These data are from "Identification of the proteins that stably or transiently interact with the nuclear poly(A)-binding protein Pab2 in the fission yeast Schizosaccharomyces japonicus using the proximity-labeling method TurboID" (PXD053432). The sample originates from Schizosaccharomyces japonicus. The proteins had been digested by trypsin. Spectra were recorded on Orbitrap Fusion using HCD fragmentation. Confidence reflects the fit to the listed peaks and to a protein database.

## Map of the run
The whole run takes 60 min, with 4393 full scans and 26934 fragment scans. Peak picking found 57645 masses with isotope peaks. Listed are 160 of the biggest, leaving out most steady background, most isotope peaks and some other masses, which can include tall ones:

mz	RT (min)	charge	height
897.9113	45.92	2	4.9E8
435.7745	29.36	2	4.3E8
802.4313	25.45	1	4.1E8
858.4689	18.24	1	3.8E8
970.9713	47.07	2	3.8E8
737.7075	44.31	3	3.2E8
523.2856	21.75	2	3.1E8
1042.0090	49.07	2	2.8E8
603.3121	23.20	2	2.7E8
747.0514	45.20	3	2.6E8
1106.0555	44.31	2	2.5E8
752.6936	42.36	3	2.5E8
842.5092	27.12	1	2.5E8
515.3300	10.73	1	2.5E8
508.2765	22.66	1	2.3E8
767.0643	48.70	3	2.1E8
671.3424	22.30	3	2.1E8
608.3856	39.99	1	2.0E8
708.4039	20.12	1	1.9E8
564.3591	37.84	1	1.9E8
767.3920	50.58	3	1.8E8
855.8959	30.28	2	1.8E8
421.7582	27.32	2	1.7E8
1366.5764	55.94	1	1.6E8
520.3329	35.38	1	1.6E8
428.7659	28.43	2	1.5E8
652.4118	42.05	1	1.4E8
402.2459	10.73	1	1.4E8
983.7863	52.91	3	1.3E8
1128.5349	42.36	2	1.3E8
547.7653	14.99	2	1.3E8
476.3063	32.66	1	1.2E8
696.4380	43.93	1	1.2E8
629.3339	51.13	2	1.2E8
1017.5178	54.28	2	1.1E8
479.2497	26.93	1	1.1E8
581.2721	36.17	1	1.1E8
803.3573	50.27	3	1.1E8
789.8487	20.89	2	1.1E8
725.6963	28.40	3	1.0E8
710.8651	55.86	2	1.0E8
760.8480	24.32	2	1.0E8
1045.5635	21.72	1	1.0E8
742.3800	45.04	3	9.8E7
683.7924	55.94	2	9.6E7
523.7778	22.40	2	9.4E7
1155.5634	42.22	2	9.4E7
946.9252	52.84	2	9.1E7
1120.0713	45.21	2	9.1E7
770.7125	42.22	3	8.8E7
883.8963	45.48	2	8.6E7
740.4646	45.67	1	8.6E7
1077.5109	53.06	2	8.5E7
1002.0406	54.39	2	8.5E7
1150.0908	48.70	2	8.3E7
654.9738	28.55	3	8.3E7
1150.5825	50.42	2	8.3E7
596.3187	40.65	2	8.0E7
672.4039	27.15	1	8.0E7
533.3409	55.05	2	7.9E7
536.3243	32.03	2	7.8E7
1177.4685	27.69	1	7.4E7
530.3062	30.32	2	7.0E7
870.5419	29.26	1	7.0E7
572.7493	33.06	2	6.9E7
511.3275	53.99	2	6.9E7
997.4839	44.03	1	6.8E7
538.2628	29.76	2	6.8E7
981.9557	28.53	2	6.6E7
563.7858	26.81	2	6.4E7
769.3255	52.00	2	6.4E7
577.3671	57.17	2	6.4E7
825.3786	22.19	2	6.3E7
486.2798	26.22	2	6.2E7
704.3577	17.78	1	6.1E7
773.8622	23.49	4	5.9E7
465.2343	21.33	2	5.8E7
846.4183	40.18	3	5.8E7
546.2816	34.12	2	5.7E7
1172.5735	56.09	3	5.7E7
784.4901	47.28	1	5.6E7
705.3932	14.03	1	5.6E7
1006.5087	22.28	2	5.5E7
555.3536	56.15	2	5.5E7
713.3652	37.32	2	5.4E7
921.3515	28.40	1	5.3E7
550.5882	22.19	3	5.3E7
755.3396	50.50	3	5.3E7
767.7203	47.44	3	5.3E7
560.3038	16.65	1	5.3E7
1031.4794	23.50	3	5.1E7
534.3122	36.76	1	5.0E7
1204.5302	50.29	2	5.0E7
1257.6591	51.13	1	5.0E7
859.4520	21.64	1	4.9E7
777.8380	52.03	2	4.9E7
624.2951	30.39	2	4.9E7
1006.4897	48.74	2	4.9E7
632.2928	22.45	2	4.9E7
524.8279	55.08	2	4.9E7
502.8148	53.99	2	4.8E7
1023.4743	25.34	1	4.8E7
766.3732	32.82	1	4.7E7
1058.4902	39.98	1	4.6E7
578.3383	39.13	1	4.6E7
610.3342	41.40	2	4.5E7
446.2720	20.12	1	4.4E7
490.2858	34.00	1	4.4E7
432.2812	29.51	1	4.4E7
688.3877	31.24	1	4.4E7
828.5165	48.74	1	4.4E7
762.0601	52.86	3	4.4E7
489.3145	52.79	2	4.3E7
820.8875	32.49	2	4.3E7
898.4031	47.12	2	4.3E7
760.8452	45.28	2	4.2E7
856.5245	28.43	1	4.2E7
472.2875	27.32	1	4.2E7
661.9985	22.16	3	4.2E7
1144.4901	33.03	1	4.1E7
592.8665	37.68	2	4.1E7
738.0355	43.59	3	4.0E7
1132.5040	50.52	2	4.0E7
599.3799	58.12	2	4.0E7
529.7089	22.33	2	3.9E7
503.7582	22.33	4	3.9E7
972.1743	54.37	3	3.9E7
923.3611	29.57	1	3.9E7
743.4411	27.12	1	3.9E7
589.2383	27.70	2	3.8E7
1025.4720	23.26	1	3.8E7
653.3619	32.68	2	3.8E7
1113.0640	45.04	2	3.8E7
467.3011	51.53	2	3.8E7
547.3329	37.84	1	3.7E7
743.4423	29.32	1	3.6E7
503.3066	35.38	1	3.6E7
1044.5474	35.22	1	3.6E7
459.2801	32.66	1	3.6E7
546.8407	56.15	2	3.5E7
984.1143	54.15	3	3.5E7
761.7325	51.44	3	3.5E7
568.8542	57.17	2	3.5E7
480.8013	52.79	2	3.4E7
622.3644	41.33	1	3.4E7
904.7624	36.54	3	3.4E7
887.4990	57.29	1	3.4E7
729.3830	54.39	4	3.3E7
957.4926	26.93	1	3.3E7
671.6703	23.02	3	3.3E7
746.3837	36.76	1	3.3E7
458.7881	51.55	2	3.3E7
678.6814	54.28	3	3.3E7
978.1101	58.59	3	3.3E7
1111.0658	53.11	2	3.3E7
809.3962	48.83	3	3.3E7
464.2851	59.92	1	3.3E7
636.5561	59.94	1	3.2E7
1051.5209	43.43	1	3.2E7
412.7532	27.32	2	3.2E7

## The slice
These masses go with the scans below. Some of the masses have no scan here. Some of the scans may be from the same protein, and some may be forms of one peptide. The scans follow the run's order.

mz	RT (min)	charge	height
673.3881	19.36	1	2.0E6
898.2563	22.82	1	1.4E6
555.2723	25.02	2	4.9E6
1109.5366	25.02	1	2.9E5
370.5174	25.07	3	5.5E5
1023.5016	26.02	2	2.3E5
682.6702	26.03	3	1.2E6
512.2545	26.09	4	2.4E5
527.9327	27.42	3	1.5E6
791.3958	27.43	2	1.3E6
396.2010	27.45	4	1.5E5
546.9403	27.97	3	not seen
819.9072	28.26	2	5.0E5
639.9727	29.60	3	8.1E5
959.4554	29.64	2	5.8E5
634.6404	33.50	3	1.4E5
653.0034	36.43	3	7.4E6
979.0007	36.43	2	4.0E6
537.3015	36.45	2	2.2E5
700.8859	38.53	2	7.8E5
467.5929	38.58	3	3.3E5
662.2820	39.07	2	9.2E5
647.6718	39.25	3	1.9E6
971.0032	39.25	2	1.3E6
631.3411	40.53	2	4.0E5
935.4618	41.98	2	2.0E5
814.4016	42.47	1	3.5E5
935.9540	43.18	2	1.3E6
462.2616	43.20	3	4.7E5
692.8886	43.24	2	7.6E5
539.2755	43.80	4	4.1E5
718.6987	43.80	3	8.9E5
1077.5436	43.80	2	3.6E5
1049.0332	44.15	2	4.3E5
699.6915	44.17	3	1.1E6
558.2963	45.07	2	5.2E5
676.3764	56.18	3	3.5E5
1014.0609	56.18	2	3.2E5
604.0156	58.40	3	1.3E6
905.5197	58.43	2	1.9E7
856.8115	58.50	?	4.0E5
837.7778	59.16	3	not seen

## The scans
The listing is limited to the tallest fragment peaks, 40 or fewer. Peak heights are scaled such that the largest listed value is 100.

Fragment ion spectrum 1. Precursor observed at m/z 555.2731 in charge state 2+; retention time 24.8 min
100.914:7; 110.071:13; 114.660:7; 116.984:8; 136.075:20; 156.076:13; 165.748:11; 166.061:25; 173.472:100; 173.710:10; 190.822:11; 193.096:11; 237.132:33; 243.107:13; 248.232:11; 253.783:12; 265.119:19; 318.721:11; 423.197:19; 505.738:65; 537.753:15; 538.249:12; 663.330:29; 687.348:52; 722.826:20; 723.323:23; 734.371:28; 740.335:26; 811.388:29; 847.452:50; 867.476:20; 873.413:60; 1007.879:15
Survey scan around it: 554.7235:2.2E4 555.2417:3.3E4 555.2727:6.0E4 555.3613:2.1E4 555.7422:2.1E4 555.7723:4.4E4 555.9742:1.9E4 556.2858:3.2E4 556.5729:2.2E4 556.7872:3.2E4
Peptide candidates:
- VHGEPLFSSH [99%]
From: Fructose-bisphosphate aldolase (SJAG_01310, B6K0B6)
Annotated peaks: y(1) (156.08), y(2) (243.11), y(6) (687.35), y(8) (873.41), y(9)++ (505.74), b(2) (237.13), b(4) (423.20), immonium H (110.07)

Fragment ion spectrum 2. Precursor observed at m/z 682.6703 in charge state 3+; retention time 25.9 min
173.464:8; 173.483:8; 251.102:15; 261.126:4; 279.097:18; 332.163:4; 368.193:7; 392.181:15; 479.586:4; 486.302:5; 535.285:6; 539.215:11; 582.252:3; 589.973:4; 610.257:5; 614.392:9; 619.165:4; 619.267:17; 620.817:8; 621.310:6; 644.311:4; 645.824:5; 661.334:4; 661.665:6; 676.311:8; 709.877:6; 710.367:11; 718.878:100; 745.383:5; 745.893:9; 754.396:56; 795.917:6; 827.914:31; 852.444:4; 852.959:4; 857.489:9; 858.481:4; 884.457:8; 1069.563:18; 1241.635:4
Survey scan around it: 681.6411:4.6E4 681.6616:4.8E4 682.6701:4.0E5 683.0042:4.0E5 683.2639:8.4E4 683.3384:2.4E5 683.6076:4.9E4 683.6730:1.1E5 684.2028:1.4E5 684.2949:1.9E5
Peptide candidates:
- DYLM[Oxidation]APVGNPDGADKPNKK [99%]
From: a variant or close relative of Fructose-bisphosphate aldolase (SJAG_01310, B6K0B6)
Annotated peaks: y(4) (486.30), y(5) (614.39), y(8) (857.49), y(10) (1069.56), y(10)++ (535.29), y(12)++ (620.82), y(14)++ (718.88), y(15)++ (754.40), y(16)++ (827.91), y(17)++ (884.46), y(17)+++ (589.97), b(2) (279.10), b(3) (392.18), b(4) (539.22), b(5) (610.26), y(14)-H2O++ (709.88), y(14)-NH3++ (710.37), y(16)-CH4SO++ (795.92), a(2) (251.10), precursor-CH4SO+++ (661.33), LM[Oxidation] internal (261.13), LM[Oxidation]A internal (332.16), PVGN internal (368.19), precursor-CH4SO+++ isotope (661.67)

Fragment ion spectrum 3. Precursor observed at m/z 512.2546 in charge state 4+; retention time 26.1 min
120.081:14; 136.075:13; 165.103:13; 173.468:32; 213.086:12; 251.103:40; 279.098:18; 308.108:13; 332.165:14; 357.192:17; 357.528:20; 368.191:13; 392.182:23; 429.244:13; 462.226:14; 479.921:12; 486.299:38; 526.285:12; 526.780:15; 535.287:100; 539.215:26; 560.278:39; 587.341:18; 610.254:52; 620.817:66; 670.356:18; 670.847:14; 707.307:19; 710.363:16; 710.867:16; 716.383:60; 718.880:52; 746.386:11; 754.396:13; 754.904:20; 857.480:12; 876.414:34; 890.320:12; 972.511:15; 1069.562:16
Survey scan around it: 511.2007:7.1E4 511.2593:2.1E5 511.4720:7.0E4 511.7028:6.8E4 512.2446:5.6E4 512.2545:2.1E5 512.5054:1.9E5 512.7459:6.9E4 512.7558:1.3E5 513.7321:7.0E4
The same neutral mass as scan 2, at another charge and at about the same time. Shared peaks include that scan's b(5), y(4), y(8), y(10), y(10)++, y(12)++, y(14)++ and y(15)++.
Peptide candidates:
- DYLM[Oxidation]APVGNPDGADKPNKK [99%]
From: a variant or close relative of Fructose-bisphosphate aldolase (SJAG_01310, B6K0B6)
Annotated peaks: y(4) (486.30), y(8) (857.48), y(8)++ (429.24), y(9) (972.51), y(10) (1069.56), y(10)++ (535.29), y(10)+++ (357.19), y(12)++ (620.82), y(13)++ (670.36), y(14)++ (718.88), y(15)++ (754.40), b(2) (279.10), b(3) (392.18), b(4) (539.22), b(5) (610.25), b(6) (707.31), y(10)-H2O++ (526.29), y(14)-NH3++ (710.36), a(2) (251.10), PD internal (213.09), LM[Oxidation]A internal (332.17), PVGN internal (368.19), immonium Y (136.08), y(10)+++ isotope (357.53), y(14)-NH3++ isotope (710.87), y(15)++ isotope (754.90)

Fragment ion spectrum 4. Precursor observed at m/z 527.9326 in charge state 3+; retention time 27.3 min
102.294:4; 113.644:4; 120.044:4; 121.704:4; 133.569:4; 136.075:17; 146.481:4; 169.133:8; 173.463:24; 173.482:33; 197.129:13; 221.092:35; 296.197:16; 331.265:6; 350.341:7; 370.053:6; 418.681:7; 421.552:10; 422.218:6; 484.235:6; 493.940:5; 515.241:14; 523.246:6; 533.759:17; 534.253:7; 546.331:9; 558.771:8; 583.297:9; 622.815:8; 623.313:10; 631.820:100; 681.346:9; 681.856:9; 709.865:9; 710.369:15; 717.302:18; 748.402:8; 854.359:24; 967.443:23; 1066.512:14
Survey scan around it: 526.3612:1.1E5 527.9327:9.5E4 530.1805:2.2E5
Peptide candidates:
- YGVPVVLHSDHC[Carbamidomethyl]AK [99%]
From: Fructose-bisphosphate aldolase (SJAG_01310, B6K0B6)
Annotated peaks: y(4) (515.24), y(6) (717.30), y(7) (854.36), y(8) (967.44), y(9) (1066.51), y(9)++ (533.76), y(10)++ (583.30), y(11)++ (631.82), y(11)+++ (421.55), y(13)++ (709.87), b(2) (221.09), y(7)-H2O++ (418.68), y(11)-H2O++ (622.82), VP-CO internal (169.13), VP internal (197.13), VPV internal (296.20), immonium Y (136.08), y(11)-H2O++ isotope (623.31), y(13)++ isotope (710.37)

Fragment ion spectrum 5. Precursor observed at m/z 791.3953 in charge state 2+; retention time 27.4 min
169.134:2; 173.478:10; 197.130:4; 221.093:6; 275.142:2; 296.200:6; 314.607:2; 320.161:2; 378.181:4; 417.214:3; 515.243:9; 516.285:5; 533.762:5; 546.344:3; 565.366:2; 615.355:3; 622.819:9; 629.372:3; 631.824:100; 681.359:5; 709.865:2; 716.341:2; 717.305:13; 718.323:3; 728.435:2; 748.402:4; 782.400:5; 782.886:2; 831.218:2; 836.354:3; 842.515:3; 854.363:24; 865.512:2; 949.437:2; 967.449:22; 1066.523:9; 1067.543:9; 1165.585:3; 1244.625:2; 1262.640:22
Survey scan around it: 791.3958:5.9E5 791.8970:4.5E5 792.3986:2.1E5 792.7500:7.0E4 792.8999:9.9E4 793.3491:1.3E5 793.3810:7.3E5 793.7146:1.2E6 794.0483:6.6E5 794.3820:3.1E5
Same neutral mass as scan 4, at another charge and at about the same time. Recurring here: scan 4's y(4), y(6), y(7), y(8), y(9), y(9)++, y(11)++ and y(13)++.
Peptide candidates:
- YGVPVVLHSDHC[Carbamidomethyl]AK [99%]
From: Fructose-bisphosphate aldolase (SJAG_01310, B6K0B6)
Annotated peaks: y(3) (378.18), y(4) (515.24), y(6) (717.31), y(7) (854.36), y(8) (967.45), y(9) (1066.52), y(9)++ (533.76), y(10) (1165.59), y(11) (1262.64), y(11)++ (631.82), y(12)++ (681.36), y(13)++ (709.87), b(2) (221.09), b(3) (320.16), b(4) (417.21), b(5) (516.29), b(6) (615.36), b(7) (728.44), y(7)-H2O (836.35), y(8)-H2O (949.44), y(11)-H2O (1244.63), y(11)-H2O++ (622.82), precursor-H2O++ (782.40), precursor-NH3++ (782.89), VP-CO internal (169.13), VP internal (197.13), VPV internal (296.20), PVVLH internal (546.34)

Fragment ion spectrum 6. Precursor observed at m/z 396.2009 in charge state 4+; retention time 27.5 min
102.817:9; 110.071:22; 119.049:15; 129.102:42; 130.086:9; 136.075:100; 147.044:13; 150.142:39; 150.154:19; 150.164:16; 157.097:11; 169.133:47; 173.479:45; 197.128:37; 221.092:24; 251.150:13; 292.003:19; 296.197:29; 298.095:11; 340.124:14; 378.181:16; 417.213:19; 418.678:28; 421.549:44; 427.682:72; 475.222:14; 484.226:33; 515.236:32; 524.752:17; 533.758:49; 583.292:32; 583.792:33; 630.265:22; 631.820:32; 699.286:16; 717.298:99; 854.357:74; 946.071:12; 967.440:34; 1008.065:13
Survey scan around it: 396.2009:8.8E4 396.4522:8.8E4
The same neutral mass as scan 4, in a different charge state and at about the same time. Shared peaks include that scan's y(4), y(6), y(7), y(8), y(9)++, y(10)++, y(11)++ and y(11)+++.
Peptide candidates:
- YGVPVVLHSDHC[Carbamidomethyl]AK [99%]
From: Fructose-bisphosphate aldolase (SJAG_01310, B6K0B6)
Annotated peaks: y(3) (378.18), y(4) (515.24), y(5) (630.27), y(6) (717.30), y(7) (854.36), y(7)++ (427.68), y(8) (967.44), y(8)++ (484.23), y(9)++ (533.76), y(10)++ (583.29), y(11)++ (631.82), y(11)+++ (421.55), b(2) (221.09), b(4) (417.21), y(1)-H2O (129.10), y(1)-NH3 (130.09), y(6)-H2O (699.29), y(7)-H2O++ (418.68), y(8)-H2O++ (475.22), y(9)-H2O++ (524.75), GV internal (157.10), VP-CO internal (169.13), VP internal (197.13), LH internal (251.15), VPV internal (296.20), HC[Carbamidomethyl] internal (298.10), HSD internal (340.12), immonium H (110.07), immonium Y (136.08), y(10)++ isotope (583.79)

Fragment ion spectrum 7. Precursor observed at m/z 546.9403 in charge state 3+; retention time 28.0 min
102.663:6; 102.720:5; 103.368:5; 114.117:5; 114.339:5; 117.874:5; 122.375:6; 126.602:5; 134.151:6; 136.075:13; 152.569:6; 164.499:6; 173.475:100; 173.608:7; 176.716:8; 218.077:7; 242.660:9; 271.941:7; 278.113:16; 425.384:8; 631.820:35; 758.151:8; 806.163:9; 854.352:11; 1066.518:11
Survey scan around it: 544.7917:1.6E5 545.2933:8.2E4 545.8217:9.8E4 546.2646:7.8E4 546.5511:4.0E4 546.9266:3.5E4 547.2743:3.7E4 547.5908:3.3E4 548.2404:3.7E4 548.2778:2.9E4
Peptide candidates:
- YNVPVVLHSDHC[Carbamidomethyl]AK [85%]
From: a variant or close relative of Fructose-bisphosphate aldolase (SJAG_01310, B6K0B6)
Annotated peaks: y(7) (854.35), y(9) (1066.52), y(11)++ (631.82), b(2) (278.11), immonium Y (136.08)

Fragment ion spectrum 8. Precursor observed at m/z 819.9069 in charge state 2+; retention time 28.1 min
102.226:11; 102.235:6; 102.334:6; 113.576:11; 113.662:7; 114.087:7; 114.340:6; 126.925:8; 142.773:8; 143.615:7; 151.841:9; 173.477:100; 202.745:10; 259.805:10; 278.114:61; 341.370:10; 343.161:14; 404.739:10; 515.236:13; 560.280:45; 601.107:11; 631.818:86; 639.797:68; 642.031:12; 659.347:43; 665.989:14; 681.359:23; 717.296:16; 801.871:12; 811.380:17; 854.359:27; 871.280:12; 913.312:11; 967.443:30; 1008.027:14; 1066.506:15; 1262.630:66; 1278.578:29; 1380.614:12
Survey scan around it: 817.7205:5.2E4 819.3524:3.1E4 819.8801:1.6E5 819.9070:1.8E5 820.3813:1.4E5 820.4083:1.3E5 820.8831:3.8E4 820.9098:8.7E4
Same neutral mass as scan 7, at another charge and at about the same time. The peaks in common include that scan's b(2), y(7), y(9) and y(11)++.
Peptide candidates:
- YNVPVVLHSDHC[Carbamidomethyl]AK [99%]
From: a variant or close relative of Fructose-bisphosphate aldolase (SJAG_01310, B6K0B6)
Annotated peaks: y(4) (515.24), y(6) (717.30), y(7) (854.36), y(8) (967.44), y(9) (1066.51), y(11) (1262.63), y(11)++ (631.82), y(12)++ (681.36), b(2) (278.11), precursor-NH3++ (811.38)

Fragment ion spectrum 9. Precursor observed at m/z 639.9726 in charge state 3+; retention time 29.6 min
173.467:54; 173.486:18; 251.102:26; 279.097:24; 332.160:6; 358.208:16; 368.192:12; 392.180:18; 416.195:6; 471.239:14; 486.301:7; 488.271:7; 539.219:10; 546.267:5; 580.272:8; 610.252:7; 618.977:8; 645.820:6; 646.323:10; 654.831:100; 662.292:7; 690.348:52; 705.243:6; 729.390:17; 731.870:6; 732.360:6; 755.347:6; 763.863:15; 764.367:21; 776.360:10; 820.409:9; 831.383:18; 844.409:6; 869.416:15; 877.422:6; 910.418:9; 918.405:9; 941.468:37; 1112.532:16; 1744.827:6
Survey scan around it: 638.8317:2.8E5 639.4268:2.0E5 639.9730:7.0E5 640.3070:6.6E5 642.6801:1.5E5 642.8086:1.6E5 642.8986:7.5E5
Relative to scan 2, the neutral mass is about 128.09 Da lighter. Recurring here: that scan's b(2), b(3), b(4) and b(5). Shifted by that mass, divided by the ion's charge: that scan's y(4) to 358.21 (y(3) here), y(5) to 486.30 (y(4) here), y(8) to 729.39 (y(7) here), y(10) to 941.47 (y(9) here), y(10)++ to 471.24 (y(9)++ here).
Peptide candidates:
- DYLM[Oxidation]APVGNPDGADKPNK [99%]
From: a variant or close relative of Fructose-bisphosphate aldolase (SJAG_01310, B6K0B6)
Annotated peaks: y(3) (358.21), y(4) (486.30), y(7) (729.39), y(8) (844.41), y(9) (941.47), y(9)++ (471.24), y(11) (1112.53), y(13)++ (654.83), y(14)++ (690.35), y(15)++ (763.86), y(16)++ (820.41), b(2) (279.10), b(3) (392.18), b(4) (539.22), b(5) (610.25), y(13)-H2O++ (645.82), y(13)-NH3++ (646.32), y(15)-CH4SO++ (731.87), y(15)-NH3++ (755.35), a(2) (251.10), PVGN internal (368.19), PVGNPD internal (580.27), y(15)++ isotope (764.37)

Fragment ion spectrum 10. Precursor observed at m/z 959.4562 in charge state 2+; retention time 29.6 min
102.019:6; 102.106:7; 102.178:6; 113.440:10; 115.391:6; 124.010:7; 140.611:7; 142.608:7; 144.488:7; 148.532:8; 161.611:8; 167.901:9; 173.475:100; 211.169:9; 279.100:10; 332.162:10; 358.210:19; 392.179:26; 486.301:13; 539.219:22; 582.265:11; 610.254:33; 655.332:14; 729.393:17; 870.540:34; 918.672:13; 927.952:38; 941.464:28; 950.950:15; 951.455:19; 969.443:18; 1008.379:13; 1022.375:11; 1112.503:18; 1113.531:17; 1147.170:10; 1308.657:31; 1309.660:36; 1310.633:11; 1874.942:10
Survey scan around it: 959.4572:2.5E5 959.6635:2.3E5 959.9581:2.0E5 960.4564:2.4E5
Same neutral mass as scan 9, at another charge and at about the same time. Recurring here: that scan's b(2), b(3), b(4), b(5), y(3), y(4), y(7) and y(9).
Peptide candidates:
- DYLM[Oxidation]APVGNPDGADKPNK [90%]
From: a variant or close relative of Fructose-bisphosphate aldolase (SJAG_01310, B6K0B6)
Annotated peaks: y(3) (358.21), y(4) (486.30), y(7) (729.39), y(9) (941.46), y(13) (1308.66), b(2) (279.10), b(3) (392.18), b(4) (539.22), b(5) (610.25), y(6)-NH3 (655.33), precursor-NH3++ (950.95), LM[Oxidation]A internal (332.16), precursor-NH3++ isotope (951.46), y(13) isotope (1309.66)

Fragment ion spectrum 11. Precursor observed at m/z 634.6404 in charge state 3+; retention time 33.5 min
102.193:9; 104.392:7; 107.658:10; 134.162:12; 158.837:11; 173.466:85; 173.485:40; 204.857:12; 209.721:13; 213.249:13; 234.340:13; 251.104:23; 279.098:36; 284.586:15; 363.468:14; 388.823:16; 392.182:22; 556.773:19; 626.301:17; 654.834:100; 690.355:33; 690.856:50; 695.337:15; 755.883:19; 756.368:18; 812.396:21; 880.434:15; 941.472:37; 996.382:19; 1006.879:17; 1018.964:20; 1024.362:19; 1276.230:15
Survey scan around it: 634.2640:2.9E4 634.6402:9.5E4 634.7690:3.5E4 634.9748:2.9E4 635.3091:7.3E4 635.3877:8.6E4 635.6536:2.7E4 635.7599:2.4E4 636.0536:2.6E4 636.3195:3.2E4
Against scan 9, the neutral mass is about 16.00 Da lighter. Recurring here: scan 9's b(2), b(3), y(9), y(13)++ and y(14)++. Shifted by that mass, divided by the ion's charge: that scan's y(15)++ to 755.88.
Peptide candidates:
- DYLMAPVGNPDGADKPNK [90%]
From: a variant or close relative of Fructose-bisphosphate aldolase (SJAG_01310, B6K0B6)
Annotated peaks: y(9) (941.47), y(11)++ (556.77), y(13)++ (654.83), y(14)++ (690.36), y(15)++ (755.88), b(2) (279.10), b(3) (392.18), a(2) (251.10), y(14)++ isotope (690.86)

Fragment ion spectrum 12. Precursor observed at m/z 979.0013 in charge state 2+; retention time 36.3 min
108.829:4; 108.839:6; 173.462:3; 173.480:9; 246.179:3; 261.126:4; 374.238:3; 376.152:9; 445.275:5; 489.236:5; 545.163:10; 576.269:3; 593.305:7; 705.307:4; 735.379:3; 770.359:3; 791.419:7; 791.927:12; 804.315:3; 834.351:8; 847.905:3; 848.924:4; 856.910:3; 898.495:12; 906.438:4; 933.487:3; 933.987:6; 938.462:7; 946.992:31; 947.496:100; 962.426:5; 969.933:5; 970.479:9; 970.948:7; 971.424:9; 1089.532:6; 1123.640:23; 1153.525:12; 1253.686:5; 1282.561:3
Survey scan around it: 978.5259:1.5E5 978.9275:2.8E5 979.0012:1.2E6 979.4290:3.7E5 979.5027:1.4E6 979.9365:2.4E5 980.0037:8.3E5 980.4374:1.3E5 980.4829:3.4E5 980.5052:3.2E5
Peptide candidates:
- M[Oxidation]LDLSEEPKPENIAQVK [99%]
From: Fructose-bisphosphate aldolase (SJAG_01310, B6K0B6)
Annotated peaks: y(2) (246.18), y(3) (374.24), y(4) (445.28), y(8) (898.50), y(10) (1123.64), y(14)++ (791.42), b(2) (261.13), b(3) (376.15), b(4) (489.24), b(5) (576.27), b(6) (705.31), b(7) (834.35), b(15)-NH3++ (847.91), precursor-CH4SO++ (946.99), precursor-NH3++ (970.48), y(14)++ isotope (791.93)

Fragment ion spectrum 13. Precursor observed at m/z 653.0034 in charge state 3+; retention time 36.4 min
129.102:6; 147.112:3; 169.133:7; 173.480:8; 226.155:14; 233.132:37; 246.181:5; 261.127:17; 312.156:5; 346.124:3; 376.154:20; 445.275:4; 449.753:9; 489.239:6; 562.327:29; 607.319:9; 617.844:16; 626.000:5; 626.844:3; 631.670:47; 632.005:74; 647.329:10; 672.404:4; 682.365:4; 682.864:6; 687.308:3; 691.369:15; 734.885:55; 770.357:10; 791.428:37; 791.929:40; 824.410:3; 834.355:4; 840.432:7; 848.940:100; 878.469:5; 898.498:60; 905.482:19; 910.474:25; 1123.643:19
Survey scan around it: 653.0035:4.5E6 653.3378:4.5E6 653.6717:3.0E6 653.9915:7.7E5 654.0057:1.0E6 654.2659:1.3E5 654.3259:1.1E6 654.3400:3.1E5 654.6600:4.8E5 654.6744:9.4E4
The same neutral mass as scan 12, at another charge and at about the same time. Recurring here: that scan's b(3), b(4), b(7), y(2), y(4), y(8), y(10) and y(14)++.
Peptide candidates:
- M[Oxidation]LDLSEEPKPENIAQVK [99%]
From: Fructose-bisphosphate aldolase (SJAG_01310, B6K0B6)
Annotated peaks: y(1) (147.11), y(2) (246.18), y(4) (445.28), y(6) (672.40), y(8) (898.50), y(8)++ (449.75), y(10) (1123.64), y(10)++ (562.33), y(11)++ (626.84), y(12)++ (691.37), y(13)++ (734.89), y(14)++ (791.43), y(15)++ (848.94), y(16)++ (905.48), b(2) (261.13), b(3) (376.15), b(4) (489.24), b(7) (834.36), y(1)-H2O (129.10), y(11)-H2O++ (617.84), y(12)-H2O++ (682.37), y(15)-NH3++ (840.43), b(3)-CH4SO (312.16), b(6)-H2O (687.31), b(7)-CH4SO (770.36), a(2) (233.13), precursor-CH4SO+++ (631.67), precursor-NH3+++ (647.33), PK internal (226.16), SEE internal (346.12), precursor-CH4SO+++ isotope (632.01), y(12)-H2O++ isotope (682.86), y(14)++ isotope (791.93)

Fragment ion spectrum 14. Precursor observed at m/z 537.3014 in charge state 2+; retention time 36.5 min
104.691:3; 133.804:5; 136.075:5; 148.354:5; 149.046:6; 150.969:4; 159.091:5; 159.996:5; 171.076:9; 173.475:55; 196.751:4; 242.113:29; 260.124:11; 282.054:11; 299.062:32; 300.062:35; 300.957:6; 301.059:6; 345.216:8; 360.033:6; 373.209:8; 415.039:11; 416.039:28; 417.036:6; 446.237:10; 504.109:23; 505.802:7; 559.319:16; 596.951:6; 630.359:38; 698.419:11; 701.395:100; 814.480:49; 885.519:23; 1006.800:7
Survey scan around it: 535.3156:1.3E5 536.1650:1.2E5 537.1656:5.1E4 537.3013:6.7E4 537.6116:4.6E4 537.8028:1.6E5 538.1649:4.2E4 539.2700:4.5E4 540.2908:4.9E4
Peptide candidates:
- STAIAALEAAR [99%]
From: Fructose-bisphosphate aldolase (SJAG_01310, B6K0B6)
Annotated peaks: y(4) (446.24), y(5) (559.32), y(6) (630.36), y(7) (701.40), y(8) (814.48), y(9) (885.52), b(3) (260.12), b(4) (373.21), b(2)-H2O (171.08), b(3)-H2O (242.11), a(4) (345.22)

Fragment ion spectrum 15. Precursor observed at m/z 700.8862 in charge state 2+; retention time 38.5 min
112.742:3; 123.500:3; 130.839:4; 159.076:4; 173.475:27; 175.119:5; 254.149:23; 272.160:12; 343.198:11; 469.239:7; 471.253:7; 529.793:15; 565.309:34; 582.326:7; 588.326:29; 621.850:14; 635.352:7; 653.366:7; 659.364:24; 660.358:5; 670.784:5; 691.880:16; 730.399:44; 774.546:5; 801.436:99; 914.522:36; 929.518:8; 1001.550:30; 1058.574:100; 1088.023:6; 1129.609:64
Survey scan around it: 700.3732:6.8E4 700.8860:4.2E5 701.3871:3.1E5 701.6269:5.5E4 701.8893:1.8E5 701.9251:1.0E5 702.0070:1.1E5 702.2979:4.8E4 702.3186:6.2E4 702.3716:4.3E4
Peptide candidates:
- ASIAGSIAAAHYIR [99%]
From: Fructose-bisphosphate aldolase (SJAG_01310, B6K0B6)
Annotated peaks: y(1) (175.12), y(4) (588.33), y(5) (659.36), y(6) (730.40), y(7) (801.44), y(8) (914.52), y(9) (1001.55), y(10) (1058.57), y(10)++ (529.79), y(11) (1129.61), y(11)++ (565.31), y(12)++ (621.85), b(2) (159.08), b(3) (272.16), b(4) (343.20), b(3)-H2O (254.15), b(6)-H2O (469.24), b(7)-H2O (582.33), b(8)-H2O (653.37), precursor-H2O++ (691.88)

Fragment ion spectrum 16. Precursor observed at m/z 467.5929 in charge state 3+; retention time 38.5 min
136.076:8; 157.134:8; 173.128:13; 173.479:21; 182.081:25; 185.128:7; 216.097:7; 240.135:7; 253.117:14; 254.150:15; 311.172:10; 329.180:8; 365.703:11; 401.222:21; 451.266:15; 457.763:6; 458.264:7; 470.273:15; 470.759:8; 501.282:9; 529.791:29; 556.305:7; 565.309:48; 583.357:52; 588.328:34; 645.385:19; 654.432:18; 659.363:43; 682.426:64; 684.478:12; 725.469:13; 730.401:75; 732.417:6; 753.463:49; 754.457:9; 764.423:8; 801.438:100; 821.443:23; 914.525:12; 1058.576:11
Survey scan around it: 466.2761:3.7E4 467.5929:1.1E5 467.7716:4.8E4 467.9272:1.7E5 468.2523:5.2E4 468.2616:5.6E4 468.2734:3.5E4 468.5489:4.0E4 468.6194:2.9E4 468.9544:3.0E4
The same neutral mass as scan 15, in a different charge state and at about the same time. Recurring here: that scan's y(4), y(5), y(6), y(7), y(8), y(10), y(10)++ and y(11)++.
Peptide candidates:
- ASIAGSIAAAHYIR [99%]
From: Fructose-bisphosphate aldolase (SJAG_01310, B6K0B6)
Annotated peaks: y(3) (451.27), y(4) (588.33), y(5) (659.36), y(6) (730.40), y(6)++ (365.70), y(7) (801.44), y(7)++ (401.22), y(8) (914.53), y(8)++ (457.76), y(9)++ (501.28), y(10) (1058.58), y(10)++ (529.79), y(11)++ (565.31), y(11)-H2O++ (556.31), b(3)-H2O (254.15), IA-CO internal (157.13), IA internal (185.13), AGS internal (216.10), SIAG internal (329.18), immonium Y (136.08)

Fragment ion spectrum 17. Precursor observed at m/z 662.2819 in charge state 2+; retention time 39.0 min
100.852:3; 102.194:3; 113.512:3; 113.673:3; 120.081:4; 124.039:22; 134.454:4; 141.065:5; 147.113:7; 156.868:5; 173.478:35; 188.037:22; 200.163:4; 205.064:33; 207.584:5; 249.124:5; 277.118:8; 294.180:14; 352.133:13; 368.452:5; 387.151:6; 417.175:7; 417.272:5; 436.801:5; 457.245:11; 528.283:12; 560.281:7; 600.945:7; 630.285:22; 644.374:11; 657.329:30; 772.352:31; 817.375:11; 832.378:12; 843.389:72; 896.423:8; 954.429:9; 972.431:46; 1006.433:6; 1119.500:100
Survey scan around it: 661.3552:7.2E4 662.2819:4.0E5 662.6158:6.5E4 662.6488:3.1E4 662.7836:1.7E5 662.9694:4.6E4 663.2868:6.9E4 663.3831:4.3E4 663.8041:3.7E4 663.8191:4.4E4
Peptide candidates:
- GM[Oxidation]FEADEAYFK [99%]
From: Fructose-bisphosphate aldolase (SJAG_01310, B6K0B6)
Annotated peaks: y(1) (147.11), y(2) (294.18), y(3) (457.25), y(4) (528.28), y(5) (657.33), y(6) (772.35), y(7) (843.39), y(8) (972.43), y(9) (1119.50), b(2) (205.06), b(3) (352.13), y(8)-H2O (954.43), b(2)-CH4SO (141.07), b(4)-CH4SO (417.18), precursor-CH4SO++ (630.29), FE-CO internal (249.12), FE internal (277.12), ADEA internal (387.15), immonium F (120.08)

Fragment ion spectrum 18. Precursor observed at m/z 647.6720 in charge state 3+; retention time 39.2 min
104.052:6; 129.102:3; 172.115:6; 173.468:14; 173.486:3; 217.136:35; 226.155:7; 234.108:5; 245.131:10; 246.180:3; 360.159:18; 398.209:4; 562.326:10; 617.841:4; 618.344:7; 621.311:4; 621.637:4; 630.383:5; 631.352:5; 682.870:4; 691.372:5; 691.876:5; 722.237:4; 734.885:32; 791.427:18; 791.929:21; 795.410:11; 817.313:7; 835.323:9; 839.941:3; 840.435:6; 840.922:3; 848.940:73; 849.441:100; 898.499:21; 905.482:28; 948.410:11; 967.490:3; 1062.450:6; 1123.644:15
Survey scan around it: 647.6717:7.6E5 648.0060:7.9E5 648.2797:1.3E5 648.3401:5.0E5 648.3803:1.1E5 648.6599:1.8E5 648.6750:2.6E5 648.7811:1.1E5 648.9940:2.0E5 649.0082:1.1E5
Against scan 12, the neutral mass is about 15.99 Da lighter. The peaks in common include scan 12's y(2), y(8), y(10) and y(14)++. Shifted by that mass: that scan's b(2) to 245.13, b(3) to 360.16.
Peptide candidates:
- MLDLSEEPKPENIAQVK [99%]
From: Fructose-bisphosphate aldolase (SJAG_01310, B6K0B6)
Annotated peaks: y(2) (246.18), y(8) (898.50), y(10) (1123.64), y(10)++ (562.33), y(12)++ (691.37), y(13)++ (734.89), y(14)++ (791.43), y(15)++ (848.94), y(16)++ (905.48), b(2) (245.13), b(3) (360.16), y(1)-H2O (129.10), y(11)-H2O++ (617.84), y(15)-H2O++ (839.94), y(15)-NH3++ (840.44), a(2) (217.14), PK internal (226.16), immonium M (104.05), y(12)++ isotope (691.88), y(14)++ isotope (791.93), y(15)++ isotope (849.44)

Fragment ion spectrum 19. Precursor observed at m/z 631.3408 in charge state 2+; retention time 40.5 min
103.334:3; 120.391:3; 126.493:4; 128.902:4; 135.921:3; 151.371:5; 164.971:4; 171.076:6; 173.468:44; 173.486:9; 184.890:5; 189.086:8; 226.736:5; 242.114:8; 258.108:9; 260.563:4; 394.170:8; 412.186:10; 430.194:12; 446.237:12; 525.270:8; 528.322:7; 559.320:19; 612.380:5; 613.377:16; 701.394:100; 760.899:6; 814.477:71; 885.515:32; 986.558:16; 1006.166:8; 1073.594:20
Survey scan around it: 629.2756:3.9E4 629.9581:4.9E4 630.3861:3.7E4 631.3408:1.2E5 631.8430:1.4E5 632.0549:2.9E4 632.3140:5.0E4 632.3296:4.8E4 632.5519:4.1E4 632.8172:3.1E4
Relative to scan 14, this peptide measures about 188.08 Da heavier. Shared peaks include that scan's y(4), y(5), y(7), y(8) and y(9).
Peptide candidates:
- STSTAIAALEAAR [99%]
From: a variant or close relative of Fructose-bisphosphate aldolase (SJAG_01310, B6K0B6)
Annotated peaks: y(4) (446.24), y(5) (559.32), y(7) (701.39), y(8) (814.48), y(9) (885.52), y(10) (986.56), y(11) (1073.59), b(2) (189.09), b(2)-H2O (171.08), b(3)-H2O (258.11), b(5)-H2O (430.19)

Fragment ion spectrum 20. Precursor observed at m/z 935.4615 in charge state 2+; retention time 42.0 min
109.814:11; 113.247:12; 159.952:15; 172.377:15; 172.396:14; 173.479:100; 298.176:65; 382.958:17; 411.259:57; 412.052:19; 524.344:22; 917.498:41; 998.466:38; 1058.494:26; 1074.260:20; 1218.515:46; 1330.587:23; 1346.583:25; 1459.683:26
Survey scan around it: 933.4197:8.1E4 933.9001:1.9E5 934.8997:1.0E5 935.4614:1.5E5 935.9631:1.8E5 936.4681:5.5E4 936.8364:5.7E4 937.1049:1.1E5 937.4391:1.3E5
Peptide candidates:
- SPIILQC[Carbamidomethyl]SNGGSAYFAGK [90%]
From: Fructose-bisphosphate aldolase (SJAG_01310, B6K0B6)
Annotated peaks: y(11) (1058.49), y(12) (1218.52), y(13) (1346.58), y(14) (1459.68), b(3) (298.18), b(4) (411.26), b(5) (524.34)

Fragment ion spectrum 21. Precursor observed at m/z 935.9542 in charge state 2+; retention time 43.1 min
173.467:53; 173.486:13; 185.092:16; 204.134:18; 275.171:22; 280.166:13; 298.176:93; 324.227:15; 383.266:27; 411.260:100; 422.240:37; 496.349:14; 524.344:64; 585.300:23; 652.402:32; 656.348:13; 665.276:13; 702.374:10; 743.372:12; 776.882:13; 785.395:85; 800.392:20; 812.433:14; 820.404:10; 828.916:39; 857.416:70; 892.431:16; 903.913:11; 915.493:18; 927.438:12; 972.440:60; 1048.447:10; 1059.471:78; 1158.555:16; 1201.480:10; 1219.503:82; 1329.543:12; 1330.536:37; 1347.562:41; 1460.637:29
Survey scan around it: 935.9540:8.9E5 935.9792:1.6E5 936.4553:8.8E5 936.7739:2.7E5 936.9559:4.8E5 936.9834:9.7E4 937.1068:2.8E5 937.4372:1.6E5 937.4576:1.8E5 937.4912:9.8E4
Relative to scan 20, this peptide measures about 0.99 Da heavier. Recurring here: that scan's b(3), b(4) and b(5). Shifted by that mass: scan 20's y(11) to 1059.47, y(12) to 1219.50, y(13) to 1347.56, y(14) to 1460.64.
Peptide candidates:
- SPIILQC[Carbamidomethyl]SN[Deamidated]GGSAYFAGK [99%]
From: Fructose-bisphosphate aldolase (SJAG_01310, B6K0B6)
Annotated peaks: y(2) (204.13), y(3) (275.17), y(4) (422.24), y(5) (585.30), y(7) (743.37), y(8) (800.39), y(9) (857.42), y(10) (972.44), y(11) (1059.47), y(12) (1219.50), y(13) (1347.56), y(14) (1460.64), y(17)++ (892.43), b(2) (185.09), b(3) (298.18), b(4) (411.26), b(5) (524.34), b(6) (652.40), b(7) (812.43), y(13)-H2O (1329.54), y(13)-NH3 (1330.54), y(13)-H2O++ (665.28), b(3)-H2O (280.17), a(4) (383.27), a(5) (496.35), precursor-NH3++ (927.44), PII internal (324.23)

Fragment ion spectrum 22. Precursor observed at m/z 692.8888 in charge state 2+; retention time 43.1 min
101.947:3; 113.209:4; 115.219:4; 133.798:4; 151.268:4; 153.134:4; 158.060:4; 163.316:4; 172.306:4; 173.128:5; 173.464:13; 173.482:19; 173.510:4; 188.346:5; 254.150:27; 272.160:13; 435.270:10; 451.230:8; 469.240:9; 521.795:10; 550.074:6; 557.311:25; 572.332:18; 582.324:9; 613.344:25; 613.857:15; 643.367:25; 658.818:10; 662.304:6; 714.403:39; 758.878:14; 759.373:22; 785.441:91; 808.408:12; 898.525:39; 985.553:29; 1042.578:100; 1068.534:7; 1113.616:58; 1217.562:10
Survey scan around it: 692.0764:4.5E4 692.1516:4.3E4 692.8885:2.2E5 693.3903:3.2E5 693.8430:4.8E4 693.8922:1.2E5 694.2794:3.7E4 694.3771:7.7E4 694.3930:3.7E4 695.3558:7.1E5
Peptide candidates:
- ASIAGSIAAAHFIR [99%]
From: a variant or close relative of Fructose-bisphosphate aldolase (SJAG_01310, B6K0B6)
Annotated peaks: y(3) (435.27), y(4) (572.33), y(5) (643.37), y(6) (714.40), y(7) (785.44), y(8) (898.53), y(9) (985.55), y(10) (1042.58), y(10)++ (521.80), y(11) (1113.62), y(11)++ (557.31), y(12)++ (613.86), b(3) (272.16), b(3)-H2O (254.15), b(6)-H2O (469.24), b(7)-H2O (582.32)

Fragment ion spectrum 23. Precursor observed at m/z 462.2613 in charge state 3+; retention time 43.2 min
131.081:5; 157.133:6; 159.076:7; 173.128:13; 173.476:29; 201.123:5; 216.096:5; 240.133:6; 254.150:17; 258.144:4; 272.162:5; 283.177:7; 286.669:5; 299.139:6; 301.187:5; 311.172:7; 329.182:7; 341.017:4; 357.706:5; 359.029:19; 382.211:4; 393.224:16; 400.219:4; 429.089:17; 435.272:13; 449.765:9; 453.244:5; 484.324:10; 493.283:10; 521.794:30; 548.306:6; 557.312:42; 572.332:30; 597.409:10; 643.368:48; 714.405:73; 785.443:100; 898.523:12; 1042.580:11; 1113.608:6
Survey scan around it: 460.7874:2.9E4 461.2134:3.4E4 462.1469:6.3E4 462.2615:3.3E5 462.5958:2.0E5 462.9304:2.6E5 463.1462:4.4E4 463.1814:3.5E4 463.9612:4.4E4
The same neutral mass as scan 22, in a different charge state and at about the same time. The peaks in common include scan 22's y(5), y(6), y(7), y(8), y(10), y(10)++, y(11) and y(11)++.
Peptide candidates:
- ASIAGSIAAAHFIR [99%]
From: a variant or close relative of Fructose-bisphosphate aldolase (SJAG_01310, B6K0B6)
Annotated peaks: y(3) (435.27), y(4) (572.33), y(4)++ (286.67), y(5) (643.37), y(6) (714.41), y(6)++ (357.71), y(7) (785.44), y(7)++ (393.22), y(8) (898.52), y(8)++ (449.77), y(9)++ (493.28), y(10) (1042.58), y(10)++ (521.79), y(11) (1113.61), y(11)++ (557.31), b(2) (159.08), b(3) (272.16), b(5) (400.22), y(11)-H2O++ (548.31), b(3)-H2O (254.15), b(5)-H2O (382.21), a(2) (131.08), SI-CO internal (173.13), SI internal (201.12), AGS internal (216.10), GSI-H2O internal (240.13), GSI internal (258.14), SIAG internal (329.18)

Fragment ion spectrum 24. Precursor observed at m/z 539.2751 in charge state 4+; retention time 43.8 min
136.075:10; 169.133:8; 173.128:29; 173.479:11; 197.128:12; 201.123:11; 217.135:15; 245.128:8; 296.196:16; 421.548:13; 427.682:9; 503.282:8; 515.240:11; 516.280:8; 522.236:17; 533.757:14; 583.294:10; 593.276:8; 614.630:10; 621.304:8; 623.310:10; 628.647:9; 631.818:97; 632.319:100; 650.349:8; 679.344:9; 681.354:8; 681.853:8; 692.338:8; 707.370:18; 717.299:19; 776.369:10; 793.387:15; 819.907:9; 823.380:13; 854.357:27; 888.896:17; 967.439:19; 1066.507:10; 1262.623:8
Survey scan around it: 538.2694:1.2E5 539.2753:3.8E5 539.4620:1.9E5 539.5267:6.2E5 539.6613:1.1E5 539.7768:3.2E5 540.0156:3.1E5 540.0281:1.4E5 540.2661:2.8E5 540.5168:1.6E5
Against scan 8, this peptide measures about 515.27 Da heavier. Recurring here: scan 8's y(4), y(6), y(7), y(8), y(9), y(11), y(11)++ and y(12)++. Moved by the same mass: that scan's b(2) to 793.39 (b(7) here).
Peptide candidates:
- SIAPFYNVPVVLHSDHC[Carbamidomethyl]AK [99%]
From: a variant or close relative of Fructose-bisphosphate aldolase (SJAG_01310, B6K0B6)
Annotated peaks: y(4) (515.24), y(6) (717.30), y(7) (854.36), y(7)++ (427.68), y(8) (967.44), y(9) (1066.51), y(9)++ (533.76), y(10)++ (583.29), y(11) (1262.62), y(11)++ (631.82), y(11)+++ (421.55), y(12)++ (681.35), y(14)++ (819.91), b(2) (201.12), b(5) (516.28), b(6) (679.34), b(7) (793.39), y(11)-NH3++ (623.31), a(2) (173.13), VP-CO internal (169.13), VP internal (197.13), PF-CO internal (217.14), PF internal (245.13), VPV internal (296.20), PFYN internal (522.24), PFYNV internal (621.30), immonium Y (136.08), y(11)++ isotope (632.32), y(12)++ isotope (681.85)

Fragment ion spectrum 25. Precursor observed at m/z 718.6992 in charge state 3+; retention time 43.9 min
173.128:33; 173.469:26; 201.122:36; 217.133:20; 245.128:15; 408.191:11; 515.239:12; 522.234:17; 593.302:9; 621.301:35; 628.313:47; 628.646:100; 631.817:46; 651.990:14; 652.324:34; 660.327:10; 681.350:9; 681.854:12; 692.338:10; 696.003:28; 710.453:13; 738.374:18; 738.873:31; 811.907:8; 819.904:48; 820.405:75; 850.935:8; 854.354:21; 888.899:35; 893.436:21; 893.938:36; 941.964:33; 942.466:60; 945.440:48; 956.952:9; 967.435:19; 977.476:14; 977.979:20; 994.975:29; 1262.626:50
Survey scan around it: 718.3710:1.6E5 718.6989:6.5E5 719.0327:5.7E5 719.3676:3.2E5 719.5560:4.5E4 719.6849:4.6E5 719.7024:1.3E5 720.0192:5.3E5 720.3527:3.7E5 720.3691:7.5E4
The same neutral mass as scan 24, at another charge and at about the same time. Shared peaks include that scan's b(2), y(4), y(7), y(8), y(11), y(11)++, y(12)++ and y(14)++.
Peptide candidates:
- SIAPFYNVPVVLHSDHC[Carbamidomethyl]AK [99%]
From: a variant or close relative of Fructose-bisphosphate aldolase (SJAG_01310, B6K0B6)
Annotated peaks: y(4) (515.24), y(7) (854.35), y(8) (967.44), y(11) (1262.63), y(11)++ (631.82), y(12)++ (681.35), y(13)++ (738.37), y(14)++ (819.90), y(15)++ (893.44), y(16)++ (941.96), y(16)+++ (628.31), y(17)++ (977.48), y(17)+++ (651.99), b(2) (201.12), b(15)-NH3++ (811.91), a(2) (173.13), PFY internal (408.19), PFYN internal (522.23), PFYNV internal (621.30), y(16)+++ isotope (628.65), y(12)++ isotope (681.85), y(13)++ isotope (738.87), y(14)++ isotope (820.41), y(15)++ isotope (893.94), y(16)++ isotope (942.47), y(17)++ isotope (977.98)

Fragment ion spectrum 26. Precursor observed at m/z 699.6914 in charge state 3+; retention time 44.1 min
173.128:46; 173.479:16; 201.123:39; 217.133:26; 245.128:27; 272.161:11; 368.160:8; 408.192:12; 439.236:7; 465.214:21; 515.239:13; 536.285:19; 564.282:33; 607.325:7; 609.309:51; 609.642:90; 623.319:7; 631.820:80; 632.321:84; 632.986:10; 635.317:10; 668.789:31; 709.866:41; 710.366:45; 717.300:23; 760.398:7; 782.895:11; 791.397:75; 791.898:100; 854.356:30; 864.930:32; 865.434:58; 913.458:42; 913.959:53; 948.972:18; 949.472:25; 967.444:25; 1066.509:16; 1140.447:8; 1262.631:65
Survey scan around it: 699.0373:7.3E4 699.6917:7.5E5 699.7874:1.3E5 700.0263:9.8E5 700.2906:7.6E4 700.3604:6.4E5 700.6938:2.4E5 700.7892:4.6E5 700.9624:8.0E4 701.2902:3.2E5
Relative to scan 5, the neutral mass is about 515.28 Da heavier. The peaks in common include scan 5's y(4), y(6), y(7), y(8), y(9), y(11), y(11)++ and y(13)++. Moved by the same mass, divided by the ion's charge: that scan's y(9)++ to 791.40 (y(14)++ here).
Peptide candidates:
- SIAPFYGVPVVLHSDHC[Carbamidomethyl]AK [99%]
From: Fructose-bisphosphate aldolase (SJAG_01310, B6K0B6)
Annotated peaks: y(4) (515.24), y(6) (717.30), y(7) (854.36), y(8) (967.44), y(9) (1066.51), y(11) (1262.63), y(11)++ (631.82), y(13)++ (709.87), y(14)++ (791.40), y(15)++ (864.93), y(16)++ (913.46), y(16)+++ (609.31), y(17)++ (948.97), y(17)+++ (632.99), b(2) (201.12), b(3) (272.16), a(2) (173.13), PF-CO internal (217.13), PF internal (245.13), FYG internal (368.16), PFY internal (408.19), PFYG internal (465.21), PFYGV internal (564.28), y(16)+++ isotope (609.64), y(11)++ isotope (632.32), y(13)++ isotope (710.37), y(14)++ isotope (791.90), y(15)++ isotope (865.43), y(16)++ isotope (913.96), y(17)++ isotope (949.47)

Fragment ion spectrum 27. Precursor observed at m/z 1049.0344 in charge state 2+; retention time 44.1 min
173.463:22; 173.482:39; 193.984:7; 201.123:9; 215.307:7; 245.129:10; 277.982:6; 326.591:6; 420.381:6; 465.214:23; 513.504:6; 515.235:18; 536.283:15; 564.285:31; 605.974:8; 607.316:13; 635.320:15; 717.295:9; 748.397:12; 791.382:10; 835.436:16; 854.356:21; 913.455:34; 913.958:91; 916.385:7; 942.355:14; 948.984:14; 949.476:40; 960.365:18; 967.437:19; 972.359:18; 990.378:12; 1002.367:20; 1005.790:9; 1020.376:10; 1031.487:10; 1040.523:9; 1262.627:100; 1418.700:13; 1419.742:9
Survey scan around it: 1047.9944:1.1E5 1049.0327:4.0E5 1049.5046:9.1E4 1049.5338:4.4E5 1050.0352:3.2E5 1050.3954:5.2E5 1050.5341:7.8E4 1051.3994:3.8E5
Same neutral mass as scan 26, in a different charge state and at about the same time. Recurring here: scan 26's y(4), y(6), y(7), y(8), y(11), y(14)++, y(16)++ and y(17)++.
Peptide candidates:
- SIAPFYGVPVVLHSDHC[Carbamidomethyl]AK [99%]
From: Fructose-bisphosphate aldolase (SJAG_01310, B6K0B6)
Annotated peaks: y(4) (515.24), y(6) (717.30), y(7) (854.36), y(8) (967.44), y(11) (1262.63), y(13) (1418.70), y(14)++ (791.38), y(16)++ (913.46), y(17)++ (948.98), b(2) (201.12), b(8) (835.44), precursor-NH3++ (1040.52), PFYG internal (465.21)

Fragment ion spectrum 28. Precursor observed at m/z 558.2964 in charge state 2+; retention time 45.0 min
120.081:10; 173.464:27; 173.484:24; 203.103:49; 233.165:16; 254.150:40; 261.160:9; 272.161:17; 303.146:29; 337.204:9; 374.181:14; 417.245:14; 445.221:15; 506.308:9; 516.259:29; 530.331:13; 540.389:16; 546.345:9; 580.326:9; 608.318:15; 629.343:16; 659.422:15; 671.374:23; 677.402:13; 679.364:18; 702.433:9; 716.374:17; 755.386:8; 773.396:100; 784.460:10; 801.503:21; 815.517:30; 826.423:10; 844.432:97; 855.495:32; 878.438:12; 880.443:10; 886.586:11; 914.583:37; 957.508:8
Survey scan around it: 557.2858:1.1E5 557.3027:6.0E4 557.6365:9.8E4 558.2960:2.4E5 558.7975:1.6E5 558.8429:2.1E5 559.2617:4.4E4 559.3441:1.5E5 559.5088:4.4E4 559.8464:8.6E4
Compared with scan 23, this peptide measures about 269.18 Da lighter. Recurring here: that scan's b(3). Shifted by that mass: scan 23's y(4) to 303.15 (y(2) here), y(5) to 374.18 (y(3) here), y(6) to 445.22 (y(4) here), y(7) to 516.26 (y(5) here), y(8) to 629.34 (y(6) here).
Peptide candidates:
- ASIAGSIAAAHF [99%]
From: a variant or close relative of Fructose-bisphosphate aldolase (SJAG_01310, B6K0B6)
Annotated peaks: y(2) (303.15), y(3) (374.18), y(4) (445.22), y(5) (516.26), y(6) (629.34), y(7) (716.37), y(8) (773.40), y(9) (844.43), y(10) (957.51), b(3) (272.16), b(8) (671.37), y(8)-H2O (755.39), y(9)-H2O (826.42), b(3)-H2O (254.15), immonium F (120.08)

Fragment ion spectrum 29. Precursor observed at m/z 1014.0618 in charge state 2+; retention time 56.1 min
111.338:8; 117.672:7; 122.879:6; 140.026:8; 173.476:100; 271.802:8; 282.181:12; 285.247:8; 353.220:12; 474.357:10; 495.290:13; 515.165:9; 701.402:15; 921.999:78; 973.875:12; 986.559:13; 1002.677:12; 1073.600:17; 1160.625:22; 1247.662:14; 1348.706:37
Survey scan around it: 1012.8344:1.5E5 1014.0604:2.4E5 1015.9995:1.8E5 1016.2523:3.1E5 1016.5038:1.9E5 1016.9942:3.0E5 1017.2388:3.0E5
Peptide candidates:
- AIPAINVTSSSTAIAALEAAR [90%]
From: Fructose-bisphosphate aldolase (SJAG_01310, B6K0B6)
Annotated peaks: y(7) (701.40), y(10) (986.56), y(11) (1073.60), y(12) (1160.63), y(13) (1247.66), y(14) (1348.71), y(19)++ (922.00), b(3) (282.18), b(4) (353.22), PAINV internal (495.29)

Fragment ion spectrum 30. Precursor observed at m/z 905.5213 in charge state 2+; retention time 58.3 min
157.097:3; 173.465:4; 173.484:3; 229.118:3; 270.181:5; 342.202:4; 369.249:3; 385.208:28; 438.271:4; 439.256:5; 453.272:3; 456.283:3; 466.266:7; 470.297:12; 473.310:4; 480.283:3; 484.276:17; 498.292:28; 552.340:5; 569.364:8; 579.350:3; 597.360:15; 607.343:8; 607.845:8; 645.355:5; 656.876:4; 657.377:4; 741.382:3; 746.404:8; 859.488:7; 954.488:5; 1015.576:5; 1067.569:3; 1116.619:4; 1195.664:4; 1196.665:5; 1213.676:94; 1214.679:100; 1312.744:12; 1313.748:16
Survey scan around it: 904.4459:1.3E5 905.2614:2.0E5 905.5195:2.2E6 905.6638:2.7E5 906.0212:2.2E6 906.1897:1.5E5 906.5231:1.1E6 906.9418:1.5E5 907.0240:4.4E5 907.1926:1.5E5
Peptide candidates:
- GVLDIVPTGVITGDNVLK [99%]
From: Fructose-bisphosphate aldolase (SJAG_01310, B6K0B6)
Annotated peaks: y(4) (473.31), y(6) (645.36), y(7) (746.40), y(8) (859.49), y(10) (1015.58), y(11) (1116.62), y(12) (1213.68), y(12)++ (607.34), y(13) (1312.74), y(13)++ (656.88), b(2) (157.10), b(3) (270.18), b(4) (385.21), b(5) (498.29), b(6) (597.36), y(4)-NH3 (456.28), y(12)-H2O (1195.66), b(5)-H2O (480.28), b(6)-H2O (579.35), a(5) (470.30), a(6) (569.36), LD internal (229.12), LDI internal (342.20), y(12)++ isotope (607.85), y(13)++ isotope (657.38), y(12) isotope (1214.68), y(13) isotope (1313.75)

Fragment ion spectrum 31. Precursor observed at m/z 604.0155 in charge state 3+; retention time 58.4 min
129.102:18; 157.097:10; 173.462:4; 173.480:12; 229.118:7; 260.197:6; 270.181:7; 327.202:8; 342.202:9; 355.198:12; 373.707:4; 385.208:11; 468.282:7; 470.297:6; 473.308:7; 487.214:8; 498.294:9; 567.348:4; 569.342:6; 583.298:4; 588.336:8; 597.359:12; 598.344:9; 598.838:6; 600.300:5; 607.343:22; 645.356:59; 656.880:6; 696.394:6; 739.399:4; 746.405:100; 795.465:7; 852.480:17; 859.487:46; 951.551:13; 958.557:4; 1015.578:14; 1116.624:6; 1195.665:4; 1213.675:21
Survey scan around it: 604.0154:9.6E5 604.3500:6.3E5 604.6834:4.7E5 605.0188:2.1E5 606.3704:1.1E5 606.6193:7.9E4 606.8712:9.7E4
Same neutral mass as scan 30, at another charge and at about the same time. Shared peaks include that scan's y(6), y(7), y(8), y(10), y(11), y(12), y(12)++ and y(13)++.
Peptide candidates:
- GVLDIVPTGVITGDNVLK [99%]
From: Fructose-bisphosphate aldolase (SJAG_01310, B6K0B6)
Annotated peaks: y(2) (260.20), y(4) (473.31), y(5) (588.34), y(6) (645.36), y(7) (746.41), y(7)++ (373.71), y(8) (859.49), y(9) (958.56), y(10) (1015.58), y(11) (1116.62), y(12) (1213.68), y(12)++ (607.34), y(13)++ (656.88), b(2) (157.10), b(3) (270.18), b(4) (385.21), b(5) (498.29), b(6) (597.36), b(8) (795.47), b(9) (852.48), b(10) (951.55), y(12)-H2O (1195.67), a(2) (129.10), a(5) (470.30), precursor-NH3+++ (598.34), LD internal (229.12), NVL internal (327.20), LDI internal (342.20), VPTG internal (355.20), PTGVI internal (468.28)

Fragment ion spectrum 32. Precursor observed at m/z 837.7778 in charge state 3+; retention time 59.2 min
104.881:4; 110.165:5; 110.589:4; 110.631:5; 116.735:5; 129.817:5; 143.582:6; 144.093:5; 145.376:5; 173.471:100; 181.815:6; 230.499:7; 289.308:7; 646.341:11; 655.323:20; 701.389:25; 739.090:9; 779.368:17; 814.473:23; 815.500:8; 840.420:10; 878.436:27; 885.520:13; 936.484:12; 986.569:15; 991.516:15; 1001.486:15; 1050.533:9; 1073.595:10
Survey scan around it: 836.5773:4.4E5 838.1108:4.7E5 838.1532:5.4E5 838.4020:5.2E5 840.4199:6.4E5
Compared with scan 19, this peptide measures about 1249.64 Da heavier. Shared peaks include that scan's y(7), y(8), y(9), y(10) and y(11).
Peptide candidates:
- EHGFALPAINVTSTSTAIAALEAAR [90%]
From: a variant or close relative of Fructose-bisphosphate aldolase (SJAG_01310, B6K0B6)
Annotated peaks: y(7) (701.39), y(8) (814.47), y(9) (885.52), y(10) (986.57), y(11) (1073.60), b(6) (655.32), b(9) (936.48), b(10) (1050.53), b(17)-H2O++ (840.42)

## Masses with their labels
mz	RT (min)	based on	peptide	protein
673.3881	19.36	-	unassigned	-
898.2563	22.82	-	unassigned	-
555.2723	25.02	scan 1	VHGEPLFSSH	Fructose-bisphosphate aldolase (B6K0B6)
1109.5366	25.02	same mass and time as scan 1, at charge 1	VHGEPLFSSH	Fructose-bisphosphate aldolase (B6K0B6)
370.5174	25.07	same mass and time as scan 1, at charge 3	VHGEPLFSSH	Fructose-bisphosphate aldolase (B6K0B6)
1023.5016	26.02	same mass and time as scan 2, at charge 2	DYLM[Oxidation]APVGNPDGADKPNKK	a variant or close relative of Fructose-bisphosphate aldolase (B6K0B6)
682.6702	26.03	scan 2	DYLM[Oxidation]APVGNPDGADKPNKK	a variant or close relative of Fructose-bisphosphate aldolase (B6K0B6)
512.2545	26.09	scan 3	DYLM[Oxidation]APVGNPDGADKPNKK	a variant or close relative of Fructose-bisphosphate aldolase (B6K0B6)
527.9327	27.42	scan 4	YGVPVVLHSDHC[Carbamidomethyl]AK	Fructose-bisphosphate aldolase (B6K0B6)
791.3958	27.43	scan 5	YGVPVVLHSDHC[Carbamidomethyl]AK	Fructose-bisphosphate aldolase (B6K0B6)
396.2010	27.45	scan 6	YGVPVVLHSDHC[Carbamidomethyl]AK	Fructose-bisphosphate aldolase (B6K0B6)
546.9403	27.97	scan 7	YNVPVVLHSDHC[Carbamidomethyl]AK	a variant or close relative of Fructose-bisphosphate aldolase (B6K0B6)
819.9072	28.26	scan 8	YNVPVVLHSDHC[Carbamidomethyl]AK	a variant or close relative of Fructose-bisphosphate aldolase (B6K0B6)
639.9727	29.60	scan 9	DYLM[Oxidation]APVGNPDGADKPNK	a variant or close relative of Fructose-bisphosphate aldolase (B6K0B6)
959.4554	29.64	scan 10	DYLM[Oxidation]APVGNPDGADKPNK	a variant or close relative of Fructose-bisphosphate aldolase (B6K0B6)
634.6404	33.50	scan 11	DYLMAPVGNPDGADKPNK	a variant or close relative of Fructose-bisphosphate aldolase (B6K0B6)
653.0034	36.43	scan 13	M[Oxidation]LDLSEEPKPENIAQVK	Fructose-bisphosphate aldolase (B6K0B6)
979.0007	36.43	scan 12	M[Oxidation]LDLSEEPKPENIAQVK	Fructose-bisphosphate aldolase (B6K0B6)
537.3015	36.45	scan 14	STAIAALEAAR	Fructose-bisphosphate aldolase (B6K0B6)
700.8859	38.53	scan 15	ASIAGSIAAAHYIR	Fructose-bisphosphate aldolase (B6K0B6)
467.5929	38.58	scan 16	ASIAGSIAAAHYIR	Fructose-bisphosphate aldolase (B6K0B6)
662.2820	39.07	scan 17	GM[Oxidation]FEADEAYFK	Fructose-bisphosphate aldolase (B6K0B6)
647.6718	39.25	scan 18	MLDLSEEPKPENIAQVK	Fructose-bisphosphate aldolase (B6K0B6)
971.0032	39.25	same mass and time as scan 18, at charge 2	MLDLSEEPKPENIAQVK	Fructose-bisphosphate aldolase (B6K0B6)
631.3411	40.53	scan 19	STSTAIAALEAAR	a variant or close relative of Fructose-bisphosphate aldolase (B6K0B6)
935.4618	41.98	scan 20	SPIILQC[Carbamidomethyl]SNGGSAYFAGK	Fructose-bisphosphate aldolase (B6K0B6)
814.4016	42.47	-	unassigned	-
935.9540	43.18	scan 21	SPIILQC[Carbamidomethyl]SN[Deamidated]GGSAYFAGK	Fructose-bisphosphate aldolase (B6K0B6)
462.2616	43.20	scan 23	ASIAGSIAAAHFIR	a variant or close relative of Fructose-bisphosphate aldolase (B6K0B6)
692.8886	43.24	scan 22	ASIAGSIAAAHFIR	a variant or close relative of Fructose-bisphosphate aldolase (B6K0B6)
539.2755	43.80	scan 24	SIAPFYNVPVVLHSDHC[Carbamidomethyl]AK	a variant or close relative of Fructose-bisphosphate aldolase (B6K0B6)
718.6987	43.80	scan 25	SIAPFYNVPVVLHSDHC[Carbamidomethyl]AK	a variant or close relative of Fructose-bisphosphate aldolase (B6K0B6)
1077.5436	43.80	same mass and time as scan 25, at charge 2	SIAPFYNVPVVLHSDHC[Carbamidomethyl]AK	a variant or close relative of Fructose-bisphosphate aldolase (B6K0B6)
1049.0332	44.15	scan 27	SIAPFYGVPVVLHSDHC[Carbamidomethyl]AK	Fructose-bisphosphate aldolase (B6K0B6)
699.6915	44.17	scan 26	SIAPFYGVPVVLHSDHC[Carbamidomethyl]AK	Fructose-bisphosphate aldolase (B6K0B6)
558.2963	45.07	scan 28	ASIAGSIAAAHF	a variant or close relative of Fructose-bisphosphate aldolase (B6K0B6)
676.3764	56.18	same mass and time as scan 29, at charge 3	AIPAINVTSSSTAIAALEAAR	Fructose-bisphosphate aldolase (B6K0B6)
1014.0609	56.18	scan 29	AIPAINVTSSSTAIAALEAAR	Fructose-bisphosphate aldolase (B6K0B6)
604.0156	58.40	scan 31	GVLDIVPTGVITGDNVLK	Fructose-bisphosphate aldolase (B6K0B6)
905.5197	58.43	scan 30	GVLDIVPTGVITGDNVLK	Fructose-bisphosphate aldolase (B6K0B6)
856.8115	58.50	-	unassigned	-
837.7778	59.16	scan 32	EHGFALPAINVTSTSTAIAALEAAR	a variant or close relative of Fructose-bisphosphate aldolase (B6K0B6)

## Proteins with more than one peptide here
- Scans 1, 2, 3, 4, 5, 6, 7, 8, 9, 10, 11, 12, 13, 14, 15, 16, 17, 18, 19, 20, 21, 22, 23, 24, 25, 26, 27, 28, 29, 30, 31 and 32: 18 peptides of Fructose-bisphosphate aldolase (SJAG_01310, B6K0B6) or of its close relatives.